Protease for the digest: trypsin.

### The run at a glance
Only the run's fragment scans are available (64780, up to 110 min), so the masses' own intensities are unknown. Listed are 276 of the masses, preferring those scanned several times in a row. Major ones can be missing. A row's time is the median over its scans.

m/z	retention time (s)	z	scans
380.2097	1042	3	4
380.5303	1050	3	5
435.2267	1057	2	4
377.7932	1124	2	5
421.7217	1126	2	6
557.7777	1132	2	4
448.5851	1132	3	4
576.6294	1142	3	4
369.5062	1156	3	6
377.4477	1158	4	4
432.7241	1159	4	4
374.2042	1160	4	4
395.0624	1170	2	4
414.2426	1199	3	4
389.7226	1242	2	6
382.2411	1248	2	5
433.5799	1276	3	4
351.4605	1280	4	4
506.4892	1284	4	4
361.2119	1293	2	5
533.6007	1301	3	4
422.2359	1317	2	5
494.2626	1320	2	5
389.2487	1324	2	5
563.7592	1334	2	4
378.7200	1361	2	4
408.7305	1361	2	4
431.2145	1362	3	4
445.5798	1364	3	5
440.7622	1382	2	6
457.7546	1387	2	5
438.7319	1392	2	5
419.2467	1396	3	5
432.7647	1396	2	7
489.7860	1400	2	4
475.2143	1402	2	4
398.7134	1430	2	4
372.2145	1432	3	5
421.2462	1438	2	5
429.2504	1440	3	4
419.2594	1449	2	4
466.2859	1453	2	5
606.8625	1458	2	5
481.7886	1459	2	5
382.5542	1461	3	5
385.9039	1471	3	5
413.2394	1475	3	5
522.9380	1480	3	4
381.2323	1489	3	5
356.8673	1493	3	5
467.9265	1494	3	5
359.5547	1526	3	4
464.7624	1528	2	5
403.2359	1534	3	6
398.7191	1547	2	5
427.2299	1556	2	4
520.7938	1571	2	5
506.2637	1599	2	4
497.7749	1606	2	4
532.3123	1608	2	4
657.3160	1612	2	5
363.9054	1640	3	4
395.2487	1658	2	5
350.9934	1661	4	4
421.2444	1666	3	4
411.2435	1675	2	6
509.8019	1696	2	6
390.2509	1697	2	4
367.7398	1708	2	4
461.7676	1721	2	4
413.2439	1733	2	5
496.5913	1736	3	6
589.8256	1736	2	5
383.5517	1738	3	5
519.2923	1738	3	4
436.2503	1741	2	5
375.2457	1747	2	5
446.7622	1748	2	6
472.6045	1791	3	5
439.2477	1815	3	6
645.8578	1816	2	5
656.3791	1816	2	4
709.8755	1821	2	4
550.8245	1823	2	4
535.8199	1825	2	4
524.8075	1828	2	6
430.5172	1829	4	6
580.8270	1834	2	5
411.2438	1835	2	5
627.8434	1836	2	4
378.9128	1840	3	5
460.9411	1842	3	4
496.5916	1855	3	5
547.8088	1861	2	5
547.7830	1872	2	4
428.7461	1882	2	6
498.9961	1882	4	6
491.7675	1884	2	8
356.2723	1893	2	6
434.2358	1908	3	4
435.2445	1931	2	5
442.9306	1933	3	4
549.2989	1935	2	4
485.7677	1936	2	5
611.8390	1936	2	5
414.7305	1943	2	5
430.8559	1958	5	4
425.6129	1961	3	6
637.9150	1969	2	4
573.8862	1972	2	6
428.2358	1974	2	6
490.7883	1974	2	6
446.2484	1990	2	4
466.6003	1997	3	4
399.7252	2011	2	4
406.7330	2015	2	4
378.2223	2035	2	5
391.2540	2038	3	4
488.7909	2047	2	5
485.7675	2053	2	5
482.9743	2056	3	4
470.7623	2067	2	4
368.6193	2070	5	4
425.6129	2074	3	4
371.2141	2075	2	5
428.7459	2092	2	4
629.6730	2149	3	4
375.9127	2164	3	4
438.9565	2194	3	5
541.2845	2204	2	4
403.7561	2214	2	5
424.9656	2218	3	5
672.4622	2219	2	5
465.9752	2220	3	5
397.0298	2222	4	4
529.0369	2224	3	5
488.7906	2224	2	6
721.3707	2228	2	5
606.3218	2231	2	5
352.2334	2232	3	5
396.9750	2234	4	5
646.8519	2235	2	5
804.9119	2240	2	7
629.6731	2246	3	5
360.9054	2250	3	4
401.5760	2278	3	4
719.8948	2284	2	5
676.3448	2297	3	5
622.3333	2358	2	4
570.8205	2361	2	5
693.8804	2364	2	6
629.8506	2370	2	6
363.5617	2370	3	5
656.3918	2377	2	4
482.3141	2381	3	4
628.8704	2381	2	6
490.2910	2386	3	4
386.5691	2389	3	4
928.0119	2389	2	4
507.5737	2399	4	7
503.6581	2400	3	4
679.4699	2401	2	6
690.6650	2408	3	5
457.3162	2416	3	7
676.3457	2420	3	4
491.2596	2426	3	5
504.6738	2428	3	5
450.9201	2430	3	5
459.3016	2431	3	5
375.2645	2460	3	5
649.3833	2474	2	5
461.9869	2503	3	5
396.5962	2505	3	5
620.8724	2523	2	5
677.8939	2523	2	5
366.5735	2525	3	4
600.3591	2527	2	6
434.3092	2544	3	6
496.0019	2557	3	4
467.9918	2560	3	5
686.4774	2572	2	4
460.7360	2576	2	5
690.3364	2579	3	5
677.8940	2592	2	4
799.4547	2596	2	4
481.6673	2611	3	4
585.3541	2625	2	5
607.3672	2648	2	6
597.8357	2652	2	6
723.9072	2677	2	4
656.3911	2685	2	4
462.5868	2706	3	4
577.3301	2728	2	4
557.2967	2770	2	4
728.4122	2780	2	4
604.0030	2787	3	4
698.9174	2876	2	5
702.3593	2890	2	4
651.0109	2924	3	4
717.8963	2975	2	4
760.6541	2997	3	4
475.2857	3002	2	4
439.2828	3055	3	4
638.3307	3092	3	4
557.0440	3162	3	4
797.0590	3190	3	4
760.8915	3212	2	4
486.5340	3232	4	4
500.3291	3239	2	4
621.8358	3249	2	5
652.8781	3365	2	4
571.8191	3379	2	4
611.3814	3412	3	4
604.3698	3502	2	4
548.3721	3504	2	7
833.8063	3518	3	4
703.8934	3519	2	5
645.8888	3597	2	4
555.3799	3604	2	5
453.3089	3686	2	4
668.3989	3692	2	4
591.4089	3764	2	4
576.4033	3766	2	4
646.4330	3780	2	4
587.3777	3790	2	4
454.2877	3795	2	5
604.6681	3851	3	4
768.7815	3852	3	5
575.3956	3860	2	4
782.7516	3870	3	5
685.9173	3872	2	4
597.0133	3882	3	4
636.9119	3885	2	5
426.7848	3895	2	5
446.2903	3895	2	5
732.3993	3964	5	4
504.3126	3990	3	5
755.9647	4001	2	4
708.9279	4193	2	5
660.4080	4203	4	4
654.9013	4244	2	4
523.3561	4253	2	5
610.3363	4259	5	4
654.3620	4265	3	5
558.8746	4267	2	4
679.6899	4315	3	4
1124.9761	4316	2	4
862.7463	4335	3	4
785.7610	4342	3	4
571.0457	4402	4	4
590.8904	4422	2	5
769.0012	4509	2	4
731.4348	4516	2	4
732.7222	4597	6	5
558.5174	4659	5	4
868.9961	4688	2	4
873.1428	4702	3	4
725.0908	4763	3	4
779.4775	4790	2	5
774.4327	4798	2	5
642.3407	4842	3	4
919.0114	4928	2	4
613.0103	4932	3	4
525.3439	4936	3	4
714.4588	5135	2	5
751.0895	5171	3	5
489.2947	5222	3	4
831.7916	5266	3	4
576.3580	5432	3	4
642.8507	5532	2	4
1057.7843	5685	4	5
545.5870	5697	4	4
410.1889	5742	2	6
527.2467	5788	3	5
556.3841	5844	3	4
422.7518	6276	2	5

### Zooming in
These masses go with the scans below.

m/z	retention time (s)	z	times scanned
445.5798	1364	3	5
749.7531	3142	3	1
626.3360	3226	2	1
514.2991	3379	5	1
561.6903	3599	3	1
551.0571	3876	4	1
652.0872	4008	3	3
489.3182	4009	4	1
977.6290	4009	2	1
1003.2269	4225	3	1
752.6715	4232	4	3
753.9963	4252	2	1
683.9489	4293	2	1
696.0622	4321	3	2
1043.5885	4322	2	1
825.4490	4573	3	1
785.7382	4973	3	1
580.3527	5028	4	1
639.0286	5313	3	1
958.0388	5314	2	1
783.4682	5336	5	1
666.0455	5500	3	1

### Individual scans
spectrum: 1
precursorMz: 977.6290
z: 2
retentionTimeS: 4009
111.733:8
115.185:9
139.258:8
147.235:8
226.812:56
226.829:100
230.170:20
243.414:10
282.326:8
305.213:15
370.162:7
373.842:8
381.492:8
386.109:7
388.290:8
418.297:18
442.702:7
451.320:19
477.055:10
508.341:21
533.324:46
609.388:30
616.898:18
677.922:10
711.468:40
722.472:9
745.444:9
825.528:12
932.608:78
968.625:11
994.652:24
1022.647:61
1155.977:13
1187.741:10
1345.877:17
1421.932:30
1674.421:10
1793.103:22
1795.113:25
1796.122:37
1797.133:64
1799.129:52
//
Top hit: [TMTpro]-LDGK[TMTpro]PLLTGK[TMTpro] - secure
Fragment annotation: whole tag (305.213), b1 (418.297), y1 (451.320), y2 (508.341), b2 (533.324), y3 (609.388), b6 2+ (616.898), y8 2+ (711.468), y4 (722.472), y6 (932.608), parent-H2O 2+ (968.625), a4 (994.652), b4 (1022.647), b7 (1345.877), y8 (1421.932)

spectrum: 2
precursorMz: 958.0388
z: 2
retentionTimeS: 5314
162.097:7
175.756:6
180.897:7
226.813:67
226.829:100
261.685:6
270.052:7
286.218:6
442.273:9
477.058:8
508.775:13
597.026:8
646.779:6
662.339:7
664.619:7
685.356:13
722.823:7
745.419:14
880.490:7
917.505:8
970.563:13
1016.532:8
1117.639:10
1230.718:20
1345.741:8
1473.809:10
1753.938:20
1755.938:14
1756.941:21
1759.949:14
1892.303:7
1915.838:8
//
Top hit: [TMTpro]-HQDLFAILGQLAER - probable
Fragment annotation: b1 (442.273), b3 (685.356), y9 (970.563), b6 (1016.532), y10 (1117.639), y11 (1230.718), y12 (1345.741), y13 (1473.809)

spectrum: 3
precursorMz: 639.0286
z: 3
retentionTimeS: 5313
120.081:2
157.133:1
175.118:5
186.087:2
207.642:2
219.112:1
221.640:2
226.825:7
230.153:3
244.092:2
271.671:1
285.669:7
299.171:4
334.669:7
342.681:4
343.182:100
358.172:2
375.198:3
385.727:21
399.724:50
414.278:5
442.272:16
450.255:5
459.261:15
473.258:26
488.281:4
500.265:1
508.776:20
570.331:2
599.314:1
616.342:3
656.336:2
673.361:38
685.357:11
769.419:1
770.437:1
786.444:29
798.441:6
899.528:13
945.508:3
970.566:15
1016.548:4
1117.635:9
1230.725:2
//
The same neutral mass as scan 2, at another charge and at about the same time. Recurring here: scan 2's b1, b3, b6, y9, y10 and y11.
Top hit: [TMTpro]-HQDLFAILGQLAER - secure
Fragment annotation: immonium F (120.081), y1 (175.118), int(GQ) (186.087), int(FA) (219.112), b1 2+ (221.640), int(QD) (244.092), b2 2+ (285.669), int(LGQ) (299.171), b3-NH3 2+ (334.669), b3 2+ (343.182), y3-NH3 (358.172), y3 (375.198), b4 2+ (399.724), a1 (414.278), b1 (442.272), b5 2+ (473.258), y4 (488.281), b6-NH3 2+ (500.265), b6 2+ (508.776), b2 (570.331), y5-NH3 (599.314), y5 (616.342), y6-NH3 (656.336), y6 (673.361), b3 (685.357), y7-NH3 (769.419), y7 (786.444), b4 (798.441), y8 (899.528), b5 (945.508), y9 (970.566), b6 (1016.548), y10 (1117.635), y11 (1230.725)

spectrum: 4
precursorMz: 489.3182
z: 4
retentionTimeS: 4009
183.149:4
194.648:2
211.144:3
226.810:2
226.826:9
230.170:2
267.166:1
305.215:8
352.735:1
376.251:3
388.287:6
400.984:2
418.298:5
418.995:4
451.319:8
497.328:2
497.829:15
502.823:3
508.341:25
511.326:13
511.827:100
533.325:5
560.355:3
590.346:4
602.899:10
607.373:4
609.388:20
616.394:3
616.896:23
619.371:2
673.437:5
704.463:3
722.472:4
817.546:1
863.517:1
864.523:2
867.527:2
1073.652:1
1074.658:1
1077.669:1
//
Same neutral mass as scan 1, in a different charge state and at about the same time. The peaks in common include that scan's b1, b2, b6 2+, y1, y2, y3 and y4.
Top hit: [TMTpro]-LDGK[TMTpro]PLLTGK[TMTpro] - secure
Fragment annotation: int(PL-CO) (183.149), int(PL) (211.144), whole tag (305.215), y4-H2O 2+ (352.735), b1 (418.298), y1 (451.319), b4-H2O 2+ (502.823), y2 (508.341), b4 2+ (511.827), b2 (533.325), b5 2+ (560.355), b3 (590.346), y3 (609.388), b6 2+ (616.896), b7 2+ (673.437), y4-H2O (704.463), y4 (722.472), y5-H2O (817.546)

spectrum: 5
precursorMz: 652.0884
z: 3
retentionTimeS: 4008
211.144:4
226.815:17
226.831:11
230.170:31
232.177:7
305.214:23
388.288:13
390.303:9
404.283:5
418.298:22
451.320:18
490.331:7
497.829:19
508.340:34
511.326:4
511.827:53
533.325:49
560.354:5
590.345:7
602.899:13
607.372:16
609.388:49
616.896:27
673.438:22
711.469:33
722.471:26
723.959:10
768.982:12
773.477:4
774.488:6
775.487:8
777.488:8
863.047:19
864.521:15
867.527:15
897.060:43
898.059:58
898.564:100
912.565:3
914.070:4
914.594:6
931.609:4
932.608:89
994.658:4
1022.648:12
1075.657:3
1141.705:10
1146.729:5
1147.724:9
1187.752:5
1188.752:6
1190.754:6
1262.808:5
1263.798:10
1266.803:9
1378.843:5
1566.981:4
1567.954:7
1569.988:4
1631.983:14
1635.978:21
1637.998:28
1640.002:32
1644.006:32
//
The same neutral mass as scan 1, at another charge and at about the same time. Recurring here: scan 1's b4, b6 2+, y1, y2, y3, y4, y6 and y8 2+.
Top hit: [TMTpro]-LDGK[TMTpro]PLLTGK[TMTpro] - secure
Fragment annotation: int(PL) (211.144), whole tag (305.214), a1 (390.303), b1 (418.298), y1 (451.320), y2-H2O (490.331), y2 (508.340), b4 2+ (511.827), b2 (533.325), b5 2+ (560.354), b3 (590.345), y3 (609.388), b6 2+ (616.896), b7 2+ (673.438), y8 2+ (711.469), y4 (722.471), b8 2+ (723.959), y9 2+ (768.982), y6-H2O (914.594), y6 (932.608), a4 (994.658), b4 (1022.648)

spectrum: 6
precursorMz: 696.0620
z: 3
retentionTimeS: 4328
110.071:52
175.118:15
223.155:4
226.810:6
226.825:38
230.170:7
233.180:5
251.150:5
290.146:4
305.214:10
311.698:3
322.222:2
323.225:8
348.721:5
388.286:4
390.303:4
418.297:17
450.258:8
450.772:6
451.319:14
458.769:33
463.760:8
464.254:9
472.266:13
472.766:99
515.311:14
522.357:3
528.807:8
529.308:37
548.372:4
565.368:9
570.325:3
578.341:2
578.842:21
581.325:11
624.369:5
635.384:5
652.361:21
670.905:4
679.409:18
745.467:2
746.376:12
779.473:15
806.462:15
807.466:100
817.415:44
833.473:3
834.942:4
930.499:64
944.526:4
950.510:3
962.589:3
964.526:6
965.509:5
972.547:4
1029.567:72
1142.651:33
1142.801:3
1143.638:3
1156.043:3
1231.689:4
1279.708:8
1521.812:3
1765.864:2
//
Top hit: [TMTpro]-LFGGQHLVIAQQSLDR - secure
Fragment annotation: immonium H (110.071), y1 (175.118), int(HL-CO) (223.155), int(HL) (251.150), y2 (290.146), whole tag (305.214), a1 (390.303), b1 (418.297), b6-H2O 2+ (463.760), b6-NH3 2+ (464.254), b6 2+ (472.766), b7 2+ (529.308), b2 (565.368), b8-NH3 2+ (570.325), b8 2+ (578.842), b9 2+ (635.384), b10 2+ (670.905), b4 (679.409), y6 (746.376), a5 (779.473), b5 (807.466), y7 (817.415), b13-H2O 2+ (833.473), y15 2+ (834.942), y8 (930.499), b6 (944.526), y9 (1029.567), y10 (1142.651), y11 (1279.708), y14 (1521.812)

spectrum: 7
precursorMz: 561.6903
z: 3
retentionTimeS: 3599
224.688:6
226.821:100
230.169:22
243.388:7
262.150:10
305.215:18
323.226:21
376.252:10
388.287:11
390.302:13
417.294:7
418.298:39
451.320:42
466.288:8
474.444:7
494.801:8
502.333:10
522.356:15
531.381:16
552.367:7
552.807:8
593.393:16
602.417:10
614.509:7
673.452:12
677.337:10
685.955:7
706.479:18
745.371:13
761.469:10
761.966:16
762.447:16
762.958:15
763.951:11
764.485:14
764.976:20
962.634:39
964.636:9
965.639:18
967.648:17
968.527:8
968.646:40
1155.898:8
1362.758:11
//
Top hit: no reliable match

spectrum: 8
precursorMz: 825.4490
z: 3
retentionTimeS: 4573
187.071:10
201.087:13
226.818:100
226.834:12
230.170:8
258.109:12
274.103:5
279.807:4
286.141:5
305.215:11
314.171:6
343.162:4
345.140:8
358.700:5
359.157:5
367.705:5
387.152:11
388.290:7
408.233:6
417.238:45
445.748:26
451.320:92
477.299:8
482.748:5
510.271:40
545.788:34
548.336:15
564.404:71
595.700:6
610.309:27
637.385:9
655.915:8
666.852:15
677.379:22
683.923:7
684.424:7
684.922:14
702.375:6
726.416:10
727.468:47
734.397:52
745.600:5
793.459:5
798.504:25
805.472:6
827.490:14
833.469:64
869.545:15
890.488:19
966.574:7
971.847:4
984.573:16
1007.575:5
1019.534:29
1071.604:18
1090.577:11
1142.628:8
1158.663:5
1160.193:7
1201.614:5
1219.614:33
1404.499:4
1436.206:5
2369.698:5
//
Top hit: [TMTpro]-TAAEGVGEAELASDAAYLK[TMTpro] - secure
Fragment annotation: int(EG) (187.071), int(AE) (201.087), int(AEG) (258.109), int(ASD) (274.103), int(EGV) (286.141), whole tag (305.215), int(AEL) (314.171), int(EGVG) (343.162), int(ASDA) (345.140), int(GEAE) (387.152), y1 (451.320), b2 (477.299), b3 (548.336), y2 (564.404), b4 (677.379), y3 (727.468), b5 (734.397), y4 (798.504), a6 (805.472), b6 (833.469), y5 (869.545), b7 (890.488), y6 (984.573), b8 (1019.534), y7 (1071.604), b9 (1090.577), y8 (1142.628), b10 (1219.614)

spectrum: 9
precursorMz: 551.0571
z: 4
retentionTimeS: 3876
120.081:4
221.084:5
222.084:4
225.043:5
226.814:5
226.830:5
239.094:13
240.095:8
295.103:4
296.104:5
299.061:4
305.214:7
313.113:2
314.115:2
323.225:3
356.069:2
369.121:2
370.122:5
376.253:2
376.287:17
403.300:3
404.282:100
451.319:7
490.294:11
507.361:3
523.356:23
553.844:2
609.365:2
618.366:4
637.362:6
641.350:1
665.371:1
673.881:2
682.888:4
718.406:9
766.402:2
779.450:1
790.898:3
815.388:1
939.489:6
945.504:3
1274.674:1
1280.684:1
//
Top hit: [TMTpro]-ANFEAEESRLEAVK[TMTpro] - secure
Fragment annotation: immonium F (120.081), whole tag (305.214), b1 (376.253), y1 (451.319), b2 (490.294), y7 2+ (553.844), a3 (609.365), y8 2+ (618.366), b3 (637.362), y9-H2O 2+ (673.881), y9 2+ (682.888), y10 2+ (718.406), b4 (766.402), b11 2+ (790.898)

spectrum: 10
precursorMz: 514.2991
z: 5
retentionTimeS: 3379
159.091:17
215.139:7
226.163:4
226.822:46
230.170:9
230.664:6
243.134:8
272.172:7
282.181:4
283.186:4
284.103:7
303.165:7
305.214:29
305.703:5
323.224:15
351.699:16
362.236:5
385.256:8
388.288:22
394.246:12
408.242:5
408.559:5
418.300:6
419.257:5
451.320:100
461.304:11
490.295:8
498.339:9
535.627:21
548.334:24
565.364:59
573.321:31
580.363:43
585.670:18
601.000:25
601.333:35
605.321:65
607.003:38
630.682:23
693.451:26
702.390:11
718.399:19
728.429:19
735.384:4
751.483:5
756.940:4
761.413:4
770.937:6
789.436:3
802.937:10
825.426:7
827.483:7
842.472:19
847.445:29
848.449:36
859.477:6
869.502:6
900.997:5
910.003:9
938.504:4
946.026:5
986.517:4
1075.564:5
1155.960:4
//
Top hit: [TMTpro]-LM[Oxidation]HIHENRPGVLTALNK[TMTpro] - probable
Fragment annotation: y1 2+ (226.163), y2 2+ (283.186), whole tag (305.214), b3 2+ (351.699), b4 2+ (408.242), b1 (418.300), y1 (451.320), b11 3+ (535.627), y2-NH3 (548.334), y2 (565.364), b12 3+ (573.321), b13 3+ (607.003), b14 3+ (630.682), b3 (702.390), b4-CH4SO (751.483), b11 2+ (802.937), b12 2+ (859.477), b13-H2O 2+ (900.997), b13 2+ (910.003)

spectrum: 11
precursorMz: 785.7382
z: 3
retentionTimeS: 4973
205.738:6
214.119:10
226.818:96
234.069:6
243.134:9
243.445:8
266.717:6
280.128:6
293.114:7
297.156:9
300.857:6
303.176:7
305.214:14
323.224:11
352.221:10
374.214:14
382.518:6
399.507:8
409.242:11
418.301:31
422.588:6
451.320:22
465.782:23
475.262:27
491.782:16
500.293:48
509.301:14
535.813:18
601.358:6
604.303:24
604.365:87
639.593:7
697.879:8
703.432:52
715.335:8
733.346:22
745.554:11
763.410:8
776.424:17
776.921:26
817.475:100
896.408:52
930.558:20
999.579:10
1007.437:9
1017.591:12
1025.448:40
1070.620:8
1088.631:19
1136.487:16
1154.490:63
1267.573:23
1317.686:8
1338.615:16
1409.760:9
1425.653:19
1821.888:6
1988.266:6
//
Top hit: [TMTpro]-IGEVNLSAIEEYEETAQR - secure
Fragment annotation: int(VN) (214.119), int(IE) (243.134), int(EY) (293.114), y2 (303.176), whole tag (305.214), y3 (374.214), b1 (418.301), y4 (475.262), y5 (604.303), b3 (604.365), b4 (703.432), y6-H2O (715.335), y6 (733.346), b5 (817.475), y7 (896.408), b6 (930.558), b7-H2O (999.579), y8-H2O (1007.437), b7 (1017.591), y8 (1025.448), b8-H2O (1070.620), b8 (1088.631), y9-H2O (1136.487), y9 (1154.490), y10 (1267.573), y11 (1338.615), y12 (1425.653)

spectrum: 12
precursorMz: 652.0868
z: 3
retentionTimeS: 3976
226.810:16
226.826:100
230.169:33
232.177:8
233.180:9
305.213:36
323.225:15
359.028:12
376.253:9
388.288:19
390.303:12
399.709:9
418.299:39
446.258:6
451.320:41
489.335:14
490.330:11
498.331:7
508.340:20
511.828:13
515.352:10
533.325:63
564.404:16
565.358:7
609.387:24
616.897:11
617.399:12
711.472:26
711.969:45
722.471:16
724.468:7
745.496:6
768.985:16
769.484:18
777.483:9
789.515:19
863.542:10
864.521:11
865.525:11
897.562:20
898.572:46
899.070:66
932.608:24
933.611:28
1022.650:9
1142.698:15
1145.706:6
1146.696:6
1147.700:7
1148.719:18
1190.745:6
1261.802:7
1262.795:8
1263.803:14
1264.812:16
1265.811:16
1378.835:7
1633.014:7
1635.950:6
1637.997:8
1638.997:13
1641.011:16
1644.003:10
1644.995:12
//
Same precursor as scan 5. Shared peaks include that scan's b6 2+, y1, y2, y3, y4, y6, y8 2+ and y9 2+.
Top hit: [TMTpro]-LDGK[TMTpro]PLLTGK[TMTpro] - secure
Fragment annotation: whole tag (305.213), a1 (390.303), b1 (418.299), y1 (451.320), y2-H2O (490.330), y2 (508.340), b4 2+ (511.828), b2 (533.325), y3 (609.387), b6 2+ (616.897), b6 2+ iso1 (617.399), y8 2+ (711.472), y8 2+ iso1 (711.969), y4 (722.471), y9 2+ (768.985), y9 2+ iso1 (769.484), y6 (932.608), y6 iso1 (933.611), b4 (1022.650)

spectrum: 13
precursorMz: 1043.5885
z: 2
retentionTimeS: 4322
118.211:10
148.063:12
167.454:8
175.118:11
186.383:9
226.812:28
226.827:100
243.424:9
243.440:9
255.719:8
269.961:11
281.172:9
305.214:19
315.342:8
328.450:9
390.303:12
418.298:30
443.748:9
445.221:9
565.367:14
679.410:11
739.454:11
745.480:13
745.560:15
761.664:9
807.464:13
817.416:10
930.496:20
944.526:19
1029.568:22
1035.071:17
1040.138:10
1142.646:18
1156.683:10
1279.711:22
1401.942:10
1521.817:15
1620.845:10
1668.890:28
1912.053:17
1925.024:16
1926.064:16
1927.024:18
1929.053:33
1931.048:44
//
The same neutral mass as scan 6, in a different charge state and at about the same time. The peaks in common include that scan's b6, y1, y7, y8, y9, y10, y11 and y14.
Top hit: [TMTpro]-LFGGQHLVIAQQSLDR - secure
Fragment annotation: y1 (175.118), whole tag (305.214), a1 (390.303), b1 (418.298), b2 (565.367), b4 (679.410), b5 (807.464), y7 (817.416), y8 (930.496), b6 (944.526), y9 (1029.568), parent-NH3 2+ (1035.071), y10 (1142.646), b8 (1156.683), y11 (1279.711), y14 (1521.817), y15 (1668.890), b15 (1912.053)

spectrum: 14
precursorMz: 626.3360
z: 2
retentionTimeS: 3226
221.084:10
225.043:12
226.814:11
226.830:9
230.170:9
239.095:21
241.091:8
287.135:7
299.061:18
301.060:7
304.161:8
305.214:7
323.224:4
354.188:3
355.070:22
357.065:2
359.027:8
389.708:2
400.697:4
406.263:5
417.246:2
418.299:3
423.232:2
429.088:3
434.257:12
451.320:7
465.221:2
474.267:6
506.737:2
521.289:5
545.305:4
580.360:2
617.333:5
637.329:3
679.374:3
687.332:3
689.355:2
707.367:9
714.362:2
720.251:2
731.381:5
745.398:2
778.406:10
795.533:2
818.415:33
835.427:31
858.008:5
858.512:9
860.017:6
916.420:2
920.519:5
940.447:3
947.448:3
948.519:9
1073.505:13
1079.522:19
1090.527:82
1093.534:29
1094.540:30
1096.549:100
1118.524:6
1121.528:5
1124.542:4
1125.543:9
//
Top hit: [TMTpro]-ESWAGIER - secure
Fragment annotation: y2-NH3 (287.135), y2 (304.161), whole tag (305.214), a1 (406.263), y3 (417.246), b1 (434.257), y4 (474.267), b2 (521.289), y5 (545.305), parent-H2O 2+ (617.333), a3 (679.374), b3-H2O (689.355), b3 (707.367), y6-NH3 (714.362), y6 (731.381), b4 (778.406), y7 (818.415), b5 (835.427), a6 (920.519), b6 (948.519)

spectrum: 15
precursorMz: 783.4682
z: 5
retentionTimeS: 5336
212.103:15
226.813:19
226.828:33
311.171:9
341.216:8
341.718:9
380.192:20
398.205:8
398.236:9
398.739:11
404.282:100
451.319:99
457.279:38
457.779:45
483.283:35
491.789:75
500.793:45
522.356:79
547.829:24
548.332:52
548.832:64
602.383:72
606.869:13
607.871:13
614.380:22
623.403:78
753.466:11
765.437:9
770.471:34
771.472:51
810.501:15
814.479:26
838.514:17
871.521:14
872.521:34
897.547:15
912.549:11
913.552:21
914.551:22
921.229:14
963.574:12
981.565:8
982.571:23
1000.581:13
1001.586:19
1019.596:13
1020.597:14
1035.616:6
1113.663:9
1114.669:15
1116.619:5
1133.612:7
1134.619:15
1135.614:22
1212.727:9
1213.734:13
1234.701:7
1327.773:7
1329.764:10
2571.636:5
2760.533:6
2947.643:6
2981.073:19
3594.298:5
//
Top hit: no peptide assigned
Seems to contain ions of: [TMTpro]-VPTPNVSLVDFTFTAK[TMTpro], 3+, precursor 782.12. Ions: y1 (451.319), y2 (522.356), b3 (602.383), y3 (623.403), y4 (770.471), y5 (871.521), b6 (912.549), y7 (1133.612)

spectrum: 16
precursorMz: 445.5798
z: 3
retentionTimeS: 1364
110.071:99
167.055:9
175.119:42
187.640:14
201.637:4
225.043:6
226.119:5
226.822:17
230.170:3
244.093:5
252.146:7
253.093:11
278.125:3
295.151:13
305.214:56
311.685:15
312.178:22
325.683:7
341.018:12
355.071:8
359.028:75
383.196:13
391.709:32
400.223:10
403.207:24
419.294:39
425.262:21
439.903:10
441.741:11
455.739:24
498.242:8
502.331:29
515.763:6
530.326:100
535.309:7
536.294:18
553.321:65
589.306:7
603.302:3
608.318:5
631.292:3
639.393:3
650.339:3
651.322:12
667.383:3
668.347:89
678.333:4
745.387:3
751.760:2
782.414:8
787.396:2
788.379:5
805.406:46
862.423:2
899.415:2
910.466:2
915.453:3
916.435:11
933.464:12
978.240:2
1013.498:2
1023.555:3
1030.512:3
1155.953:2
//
Top hit: [TMTpro]-PQHDQLHR - secure
Fragment annotation: immonium H (110.071), y1 (175.119), int(DQ) (244.093), int(HD) (253.093), y2-NH3 (295.151), whole tag (305.214), y2 (312.178), b3-NH3 2+ (325.683), b4-NH3 2+ (383.196), b4 2+ (391.709), y6 2+ (403.207), y3 (425.262), parent-NH3 3+ (439.903), b5 2+ (455.739), a2 (502.331), b2 (530.326), y4-H2O (535.309), y4-NH3 (536.294), y4 (553.321), a3 (639.393), y5-H2O (650.339), y5-NH3 (651.322), b3 (667.383), y5 (668.347), b4 (782.414), y6-H2O (787.396), y6-NH3 (788.379), y6 (805.406), b5 (910.466), y7-H2O (915.453), y7-NH3 (916.435), y7 (933.464), b6 (1023.555)

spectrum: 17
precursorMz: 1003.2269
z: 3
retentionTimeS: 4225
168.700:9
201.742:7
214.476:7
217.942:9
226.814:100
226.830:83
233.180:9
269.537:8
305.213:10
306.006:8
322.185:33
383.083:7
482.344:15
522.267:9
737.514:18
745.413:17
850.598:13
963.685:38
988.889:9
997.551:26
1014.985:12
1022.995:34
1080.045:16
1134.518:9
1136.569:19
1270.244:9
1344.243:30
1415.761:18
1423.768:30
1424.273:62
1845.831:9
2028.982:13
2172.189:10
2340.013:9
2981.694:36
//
Top hit: [TMTpro]-K[TMTpro]LIPPSQTFPRPAPMSEAEFR - probable
Fragment annotation: whole tag (305.213), y2 (322.185), b3 2+ (482.344), y4 (522.267), b1 (737.514), b2 (850.598), b3 (963.685), parent-NH3 3+ (997.551), y18 2+ (1022.995), y10 (1134.518)

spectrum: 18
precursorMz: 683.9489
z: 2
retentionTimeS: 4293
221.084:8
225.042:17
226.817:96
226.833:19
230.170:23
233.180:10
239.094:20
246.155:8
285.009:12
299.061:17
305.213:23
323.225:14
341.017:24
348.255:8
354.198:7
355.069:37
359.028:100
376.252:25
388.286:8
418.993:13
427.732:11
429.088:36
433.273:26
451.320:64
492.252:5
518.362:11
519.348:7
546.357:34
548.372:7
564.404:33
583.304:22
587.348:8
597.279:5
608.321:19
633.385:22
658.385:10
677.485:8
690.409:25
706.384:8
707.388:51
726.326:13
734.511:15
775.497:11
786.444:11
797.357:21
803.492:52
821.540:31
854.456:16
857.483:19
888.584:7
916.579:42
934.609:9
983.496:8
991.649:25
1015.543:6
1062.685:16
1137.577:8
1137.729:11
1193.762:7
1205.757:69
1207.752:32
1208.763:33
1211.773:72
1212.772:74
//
Top hit: [TMTpro]-AGLSGLIK[TMTpro] - secure
Fragment annotation: whole tag (305.213), a1 (348.255), b1 (376.252), b2 (433.273), y1 (451.320), a3 (518.362), b3 (546.357), y2 (564.404), b4 (633.385), y3 (677.485), b5 (690.409), y4 (734.511), a6 (775.497), b6 (803.492), y5 (821.540), a7 (888.584), b7 (916.579), y7 (991.649)

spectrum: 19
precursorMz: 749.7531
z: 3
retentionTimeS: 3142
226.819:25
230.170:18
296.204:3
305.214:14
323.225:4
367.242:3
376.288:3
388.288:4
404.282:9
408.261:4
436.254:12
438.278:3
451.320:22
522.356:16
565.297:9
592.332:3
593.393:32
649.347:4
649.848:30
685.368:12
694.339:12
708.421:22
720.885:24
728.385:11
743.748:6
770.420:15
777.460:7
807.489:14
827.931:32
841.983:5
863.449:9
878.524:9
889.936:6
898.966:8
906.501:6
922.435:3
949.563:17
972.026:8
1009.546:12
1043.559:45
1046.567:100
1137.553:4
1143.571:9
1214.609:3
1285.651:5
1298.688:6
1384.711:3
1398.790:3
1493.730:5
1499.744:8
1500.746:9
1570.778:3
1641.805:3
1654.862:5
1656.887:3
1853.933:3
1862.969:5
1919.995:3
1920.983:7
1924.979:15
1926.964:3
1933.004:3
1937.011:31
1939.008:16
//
Top hit: [TMTpro]-MEEGK[TMTpro]DAAVDAAK[TMTpro] - secure
Fragment annotation: whole tag (305.214), a1 (408.261), b1 (436.254), y1 (451.320), y2 (522.356), b2 (565.297), b5 2+ (592.332), y3 (593.393), b6 2+ (649.848), b7 2+ (685.368), b3 (694.339), y4 (708.421), b8 2+ (720.885), parent-H2O 3+ (743.748), b9 2+ (770.420), y10 2+ (777.460), y5 (807.489), b10 2+ (827.931), y11 2+ (841.983), b11 2+ (863.449), y6 (878.524), b12 2+ (898.966), y12 2+ (906.501), y7 (949.563), b6 (1298.688), b10 (1654.862)

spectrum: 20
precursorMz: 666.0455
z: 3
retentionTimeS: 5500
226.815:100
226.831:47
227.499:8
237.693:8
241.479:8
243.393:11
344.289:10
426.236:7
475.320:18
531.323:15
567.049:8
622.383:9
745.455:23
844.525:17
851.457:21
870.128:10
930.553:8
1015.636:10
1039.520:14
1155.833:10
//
Top hit: [TMTpro]-VAFNDMGIVTLATLAR - probable
Fragment annotation: b2 (475.320), y5 (531.323), b3 (622.383), y7 (745.455), y8 (844.525), b5 (851.457), b7 (1039.520)

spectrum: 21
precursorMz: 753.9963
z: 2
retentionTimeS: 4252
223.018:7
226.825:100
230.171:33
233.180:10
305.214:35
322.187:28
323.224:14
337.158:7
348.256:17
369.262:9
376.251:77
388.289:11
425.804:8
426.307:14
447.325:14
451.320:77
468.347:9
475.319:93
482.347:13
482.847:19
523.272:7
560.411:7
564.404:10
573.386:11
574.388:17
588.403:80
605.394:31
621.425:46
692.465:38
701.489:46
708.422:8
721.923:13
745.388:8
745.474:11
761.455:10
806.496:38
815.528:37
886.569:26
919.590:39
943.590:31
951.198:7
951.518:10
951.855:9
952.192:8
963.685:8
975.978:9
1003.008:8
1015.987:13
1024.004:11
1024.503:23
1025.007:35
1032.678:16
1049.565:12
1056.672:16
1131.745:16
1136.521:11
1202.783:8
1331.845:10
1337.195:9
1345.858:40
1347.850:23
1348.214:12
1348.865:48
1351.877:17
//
Top hit: [TMTpro]-AVILNAGIK[TMTpro] - secure
Fragment annotation: whole tag (305.214), a1 (348.256), b1 (376.251), a2 (447.325), y1 (451.320), b2 (475.319), a3 (560.411), y2 (564.404), b3 (588.403), y3 (621.425), y4 (692.465), b4 (701.489), b5 (815.528), b6 (886.569), y6 (919.590), b7 (943.590), y7 (1032.678), b8 (1056.672), y8 (1131.745)

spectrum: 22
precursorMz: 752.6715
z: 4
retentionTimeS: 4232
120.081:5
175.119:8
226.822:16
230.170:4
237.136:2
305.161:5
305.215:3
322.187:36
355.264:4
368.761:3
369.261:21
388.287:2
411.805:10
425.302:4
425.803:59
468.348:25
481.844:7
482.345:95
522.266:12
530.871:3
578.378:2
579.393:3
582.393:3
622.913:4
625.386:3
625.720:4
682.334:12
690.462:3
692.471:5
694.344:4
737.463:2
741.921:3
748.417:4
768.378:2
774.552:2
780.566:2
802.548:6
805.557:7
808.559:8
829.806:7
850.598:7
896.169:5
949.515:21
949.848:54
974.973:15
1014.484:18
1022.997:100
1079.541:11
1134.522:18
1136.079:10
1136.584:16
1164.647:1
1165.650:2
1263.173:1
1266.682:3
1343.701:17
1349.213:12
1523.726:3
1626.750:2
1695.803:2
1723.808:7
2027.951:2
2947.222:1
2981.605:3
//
Same neutral mass as scan 17, in a different charge state and at about the same time. Recurring here: that scan's b2, b3 2+, y2, y4, y10 and y18 2+.
Top hit: [TMTpro]-K[TMTpro]LIPPSQTFPRPAPMSEAEFR - secure
Fragment annotation: immonium F (120.081), y1 (175.119), y2-NH3 (305.161), whole tag (305.215), y2 (322.187), b1 2+ (369.261), b2 2+ (425.803), b3 2+ (482.345), y4 (522.266), b4 2+ (530.871), b5 2+ (579.393), b6 2+ (622.913), b11 3+ (625.386), b11 3+ iso1 (625.720), y18 3+ (682.334), y12 2+ (694.344), b8 2+ (737.463), parent-NH3 4+ (748.417), b2 (850.598), b19 3+ (896.169), y18-NH3 2+ (1014.484), y18 2+ (1022.997), y19 2+ (1079.541), y10 (1134.522), y20 2+ (1136.079), y20 2+ iso1 (1136.584), y18-NH3 (2027.951)

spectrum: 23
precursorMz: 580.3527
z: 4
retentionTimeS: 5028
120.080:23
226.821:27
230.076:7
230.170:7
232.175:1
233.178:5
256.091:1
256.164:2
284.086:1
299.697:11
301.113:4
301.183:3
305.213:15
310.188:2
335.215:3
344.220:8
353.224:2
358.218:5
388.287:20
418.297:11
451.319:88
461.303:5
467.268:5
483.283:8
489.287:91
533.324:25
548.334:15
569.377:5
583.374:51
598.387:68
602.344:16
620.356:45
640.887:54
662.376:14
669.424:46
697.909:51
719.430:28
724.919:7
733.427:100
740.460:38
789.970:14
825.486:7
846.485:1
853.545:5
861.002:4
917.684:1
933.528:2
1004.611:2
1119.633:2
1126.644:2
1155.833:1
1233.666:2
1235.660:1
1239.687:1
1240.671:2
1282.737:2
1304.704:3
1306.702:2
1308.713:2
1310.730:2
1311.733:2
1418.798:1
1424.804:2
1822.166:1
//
Top hit: [TMTpro]-LDSIK[TMTpro]DNALAAFK[TMTpro] - secure
Fragment annotation: immonium F (120.080), int(DN) (230.076), int(ALA) (256.164), y2 2+ (299.697), int(DNA) (301.113), whole tag (305.213), y3 2+ (335.215), b1 (418.297), y1 (451.319), b2 (533.324), int(K[TMTpro]D) (548.334), b5 2+ (583.374), y2 (598.387), b3-H2O (602.344), b3 (620.356), b6 2+ (640.887), int(K[TMTpro]DN) (662.376), y3 (669.424), b7 2+ (697.909), b8-NH3 2+ (724.919), y4 (740.460), b9 2+ (789.970), b10 2+ (825.486), y5 (853.545), b11 2+ (861.002)

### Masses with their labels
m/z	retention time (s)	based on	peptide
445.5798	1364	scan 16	[TMTpro]-PQHDQLHR
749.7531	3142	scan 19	[TMTpro]-MEEGK[TMTpro]DAAVDAAK[TMTpro]
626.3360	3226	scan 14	[TMTpro]-ESWAGIER
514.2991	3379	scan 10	[TMTpro]-LM[Oxidation]HIHENRPGVLTALNK[TMTpro]
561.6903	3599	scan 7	unassigned
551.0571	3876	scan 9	[TMTpro]-ANFEAEESRLEAVK[TMTpro]
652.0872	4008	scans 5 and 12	[TMTpro]-LDGK[TMTpro]PLLTGK[TMTpro]
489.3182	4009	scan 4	[TMTpro]-LDGK[TMTpro]PLLTGK[TMTpro]
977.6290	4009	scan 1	[TMTpro]-LDGK[TMTpro]PLLTGK[TMTpro]
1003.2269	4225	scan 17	[TMTpro]-K[TMTpro]LIPPSQTFPRPAPMSEAEFR
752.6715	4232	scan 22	[TMTpro]-K[TMTpro]LIPPSQTFPRPAPMSEAEFR
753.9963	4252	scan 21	[TMTpro]-AVILNAGIK[TMTpro]
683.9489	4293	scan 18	[TMTpro]-AGLSGLIK[TMTpro]
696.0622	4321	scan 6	[TMTpro]-LFGGQHLVIAQQSLDR
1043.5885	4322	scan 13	[TMTpro]-LFGGQHLVIAQQSLDR
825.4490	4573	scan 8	[TMTpro]-TAAEGVGEAELASDAAYLK[TMTpro]
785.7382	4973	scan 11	[TMTpro]-IGEVNLSAIEEYEETAQR
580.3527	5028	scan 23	[TMTpro]-LDSIK[TMTpro]DNALAAFK[TMTpro]
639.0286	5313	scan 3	[TMTpro]-HQDLFAILGQLAER
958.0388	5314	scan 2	[TMTpro]-HQDLFAILGQLAER
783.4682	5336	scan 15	unassigned
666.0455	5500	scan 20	[TMTpro]-VAFNDMGIVTLATLAR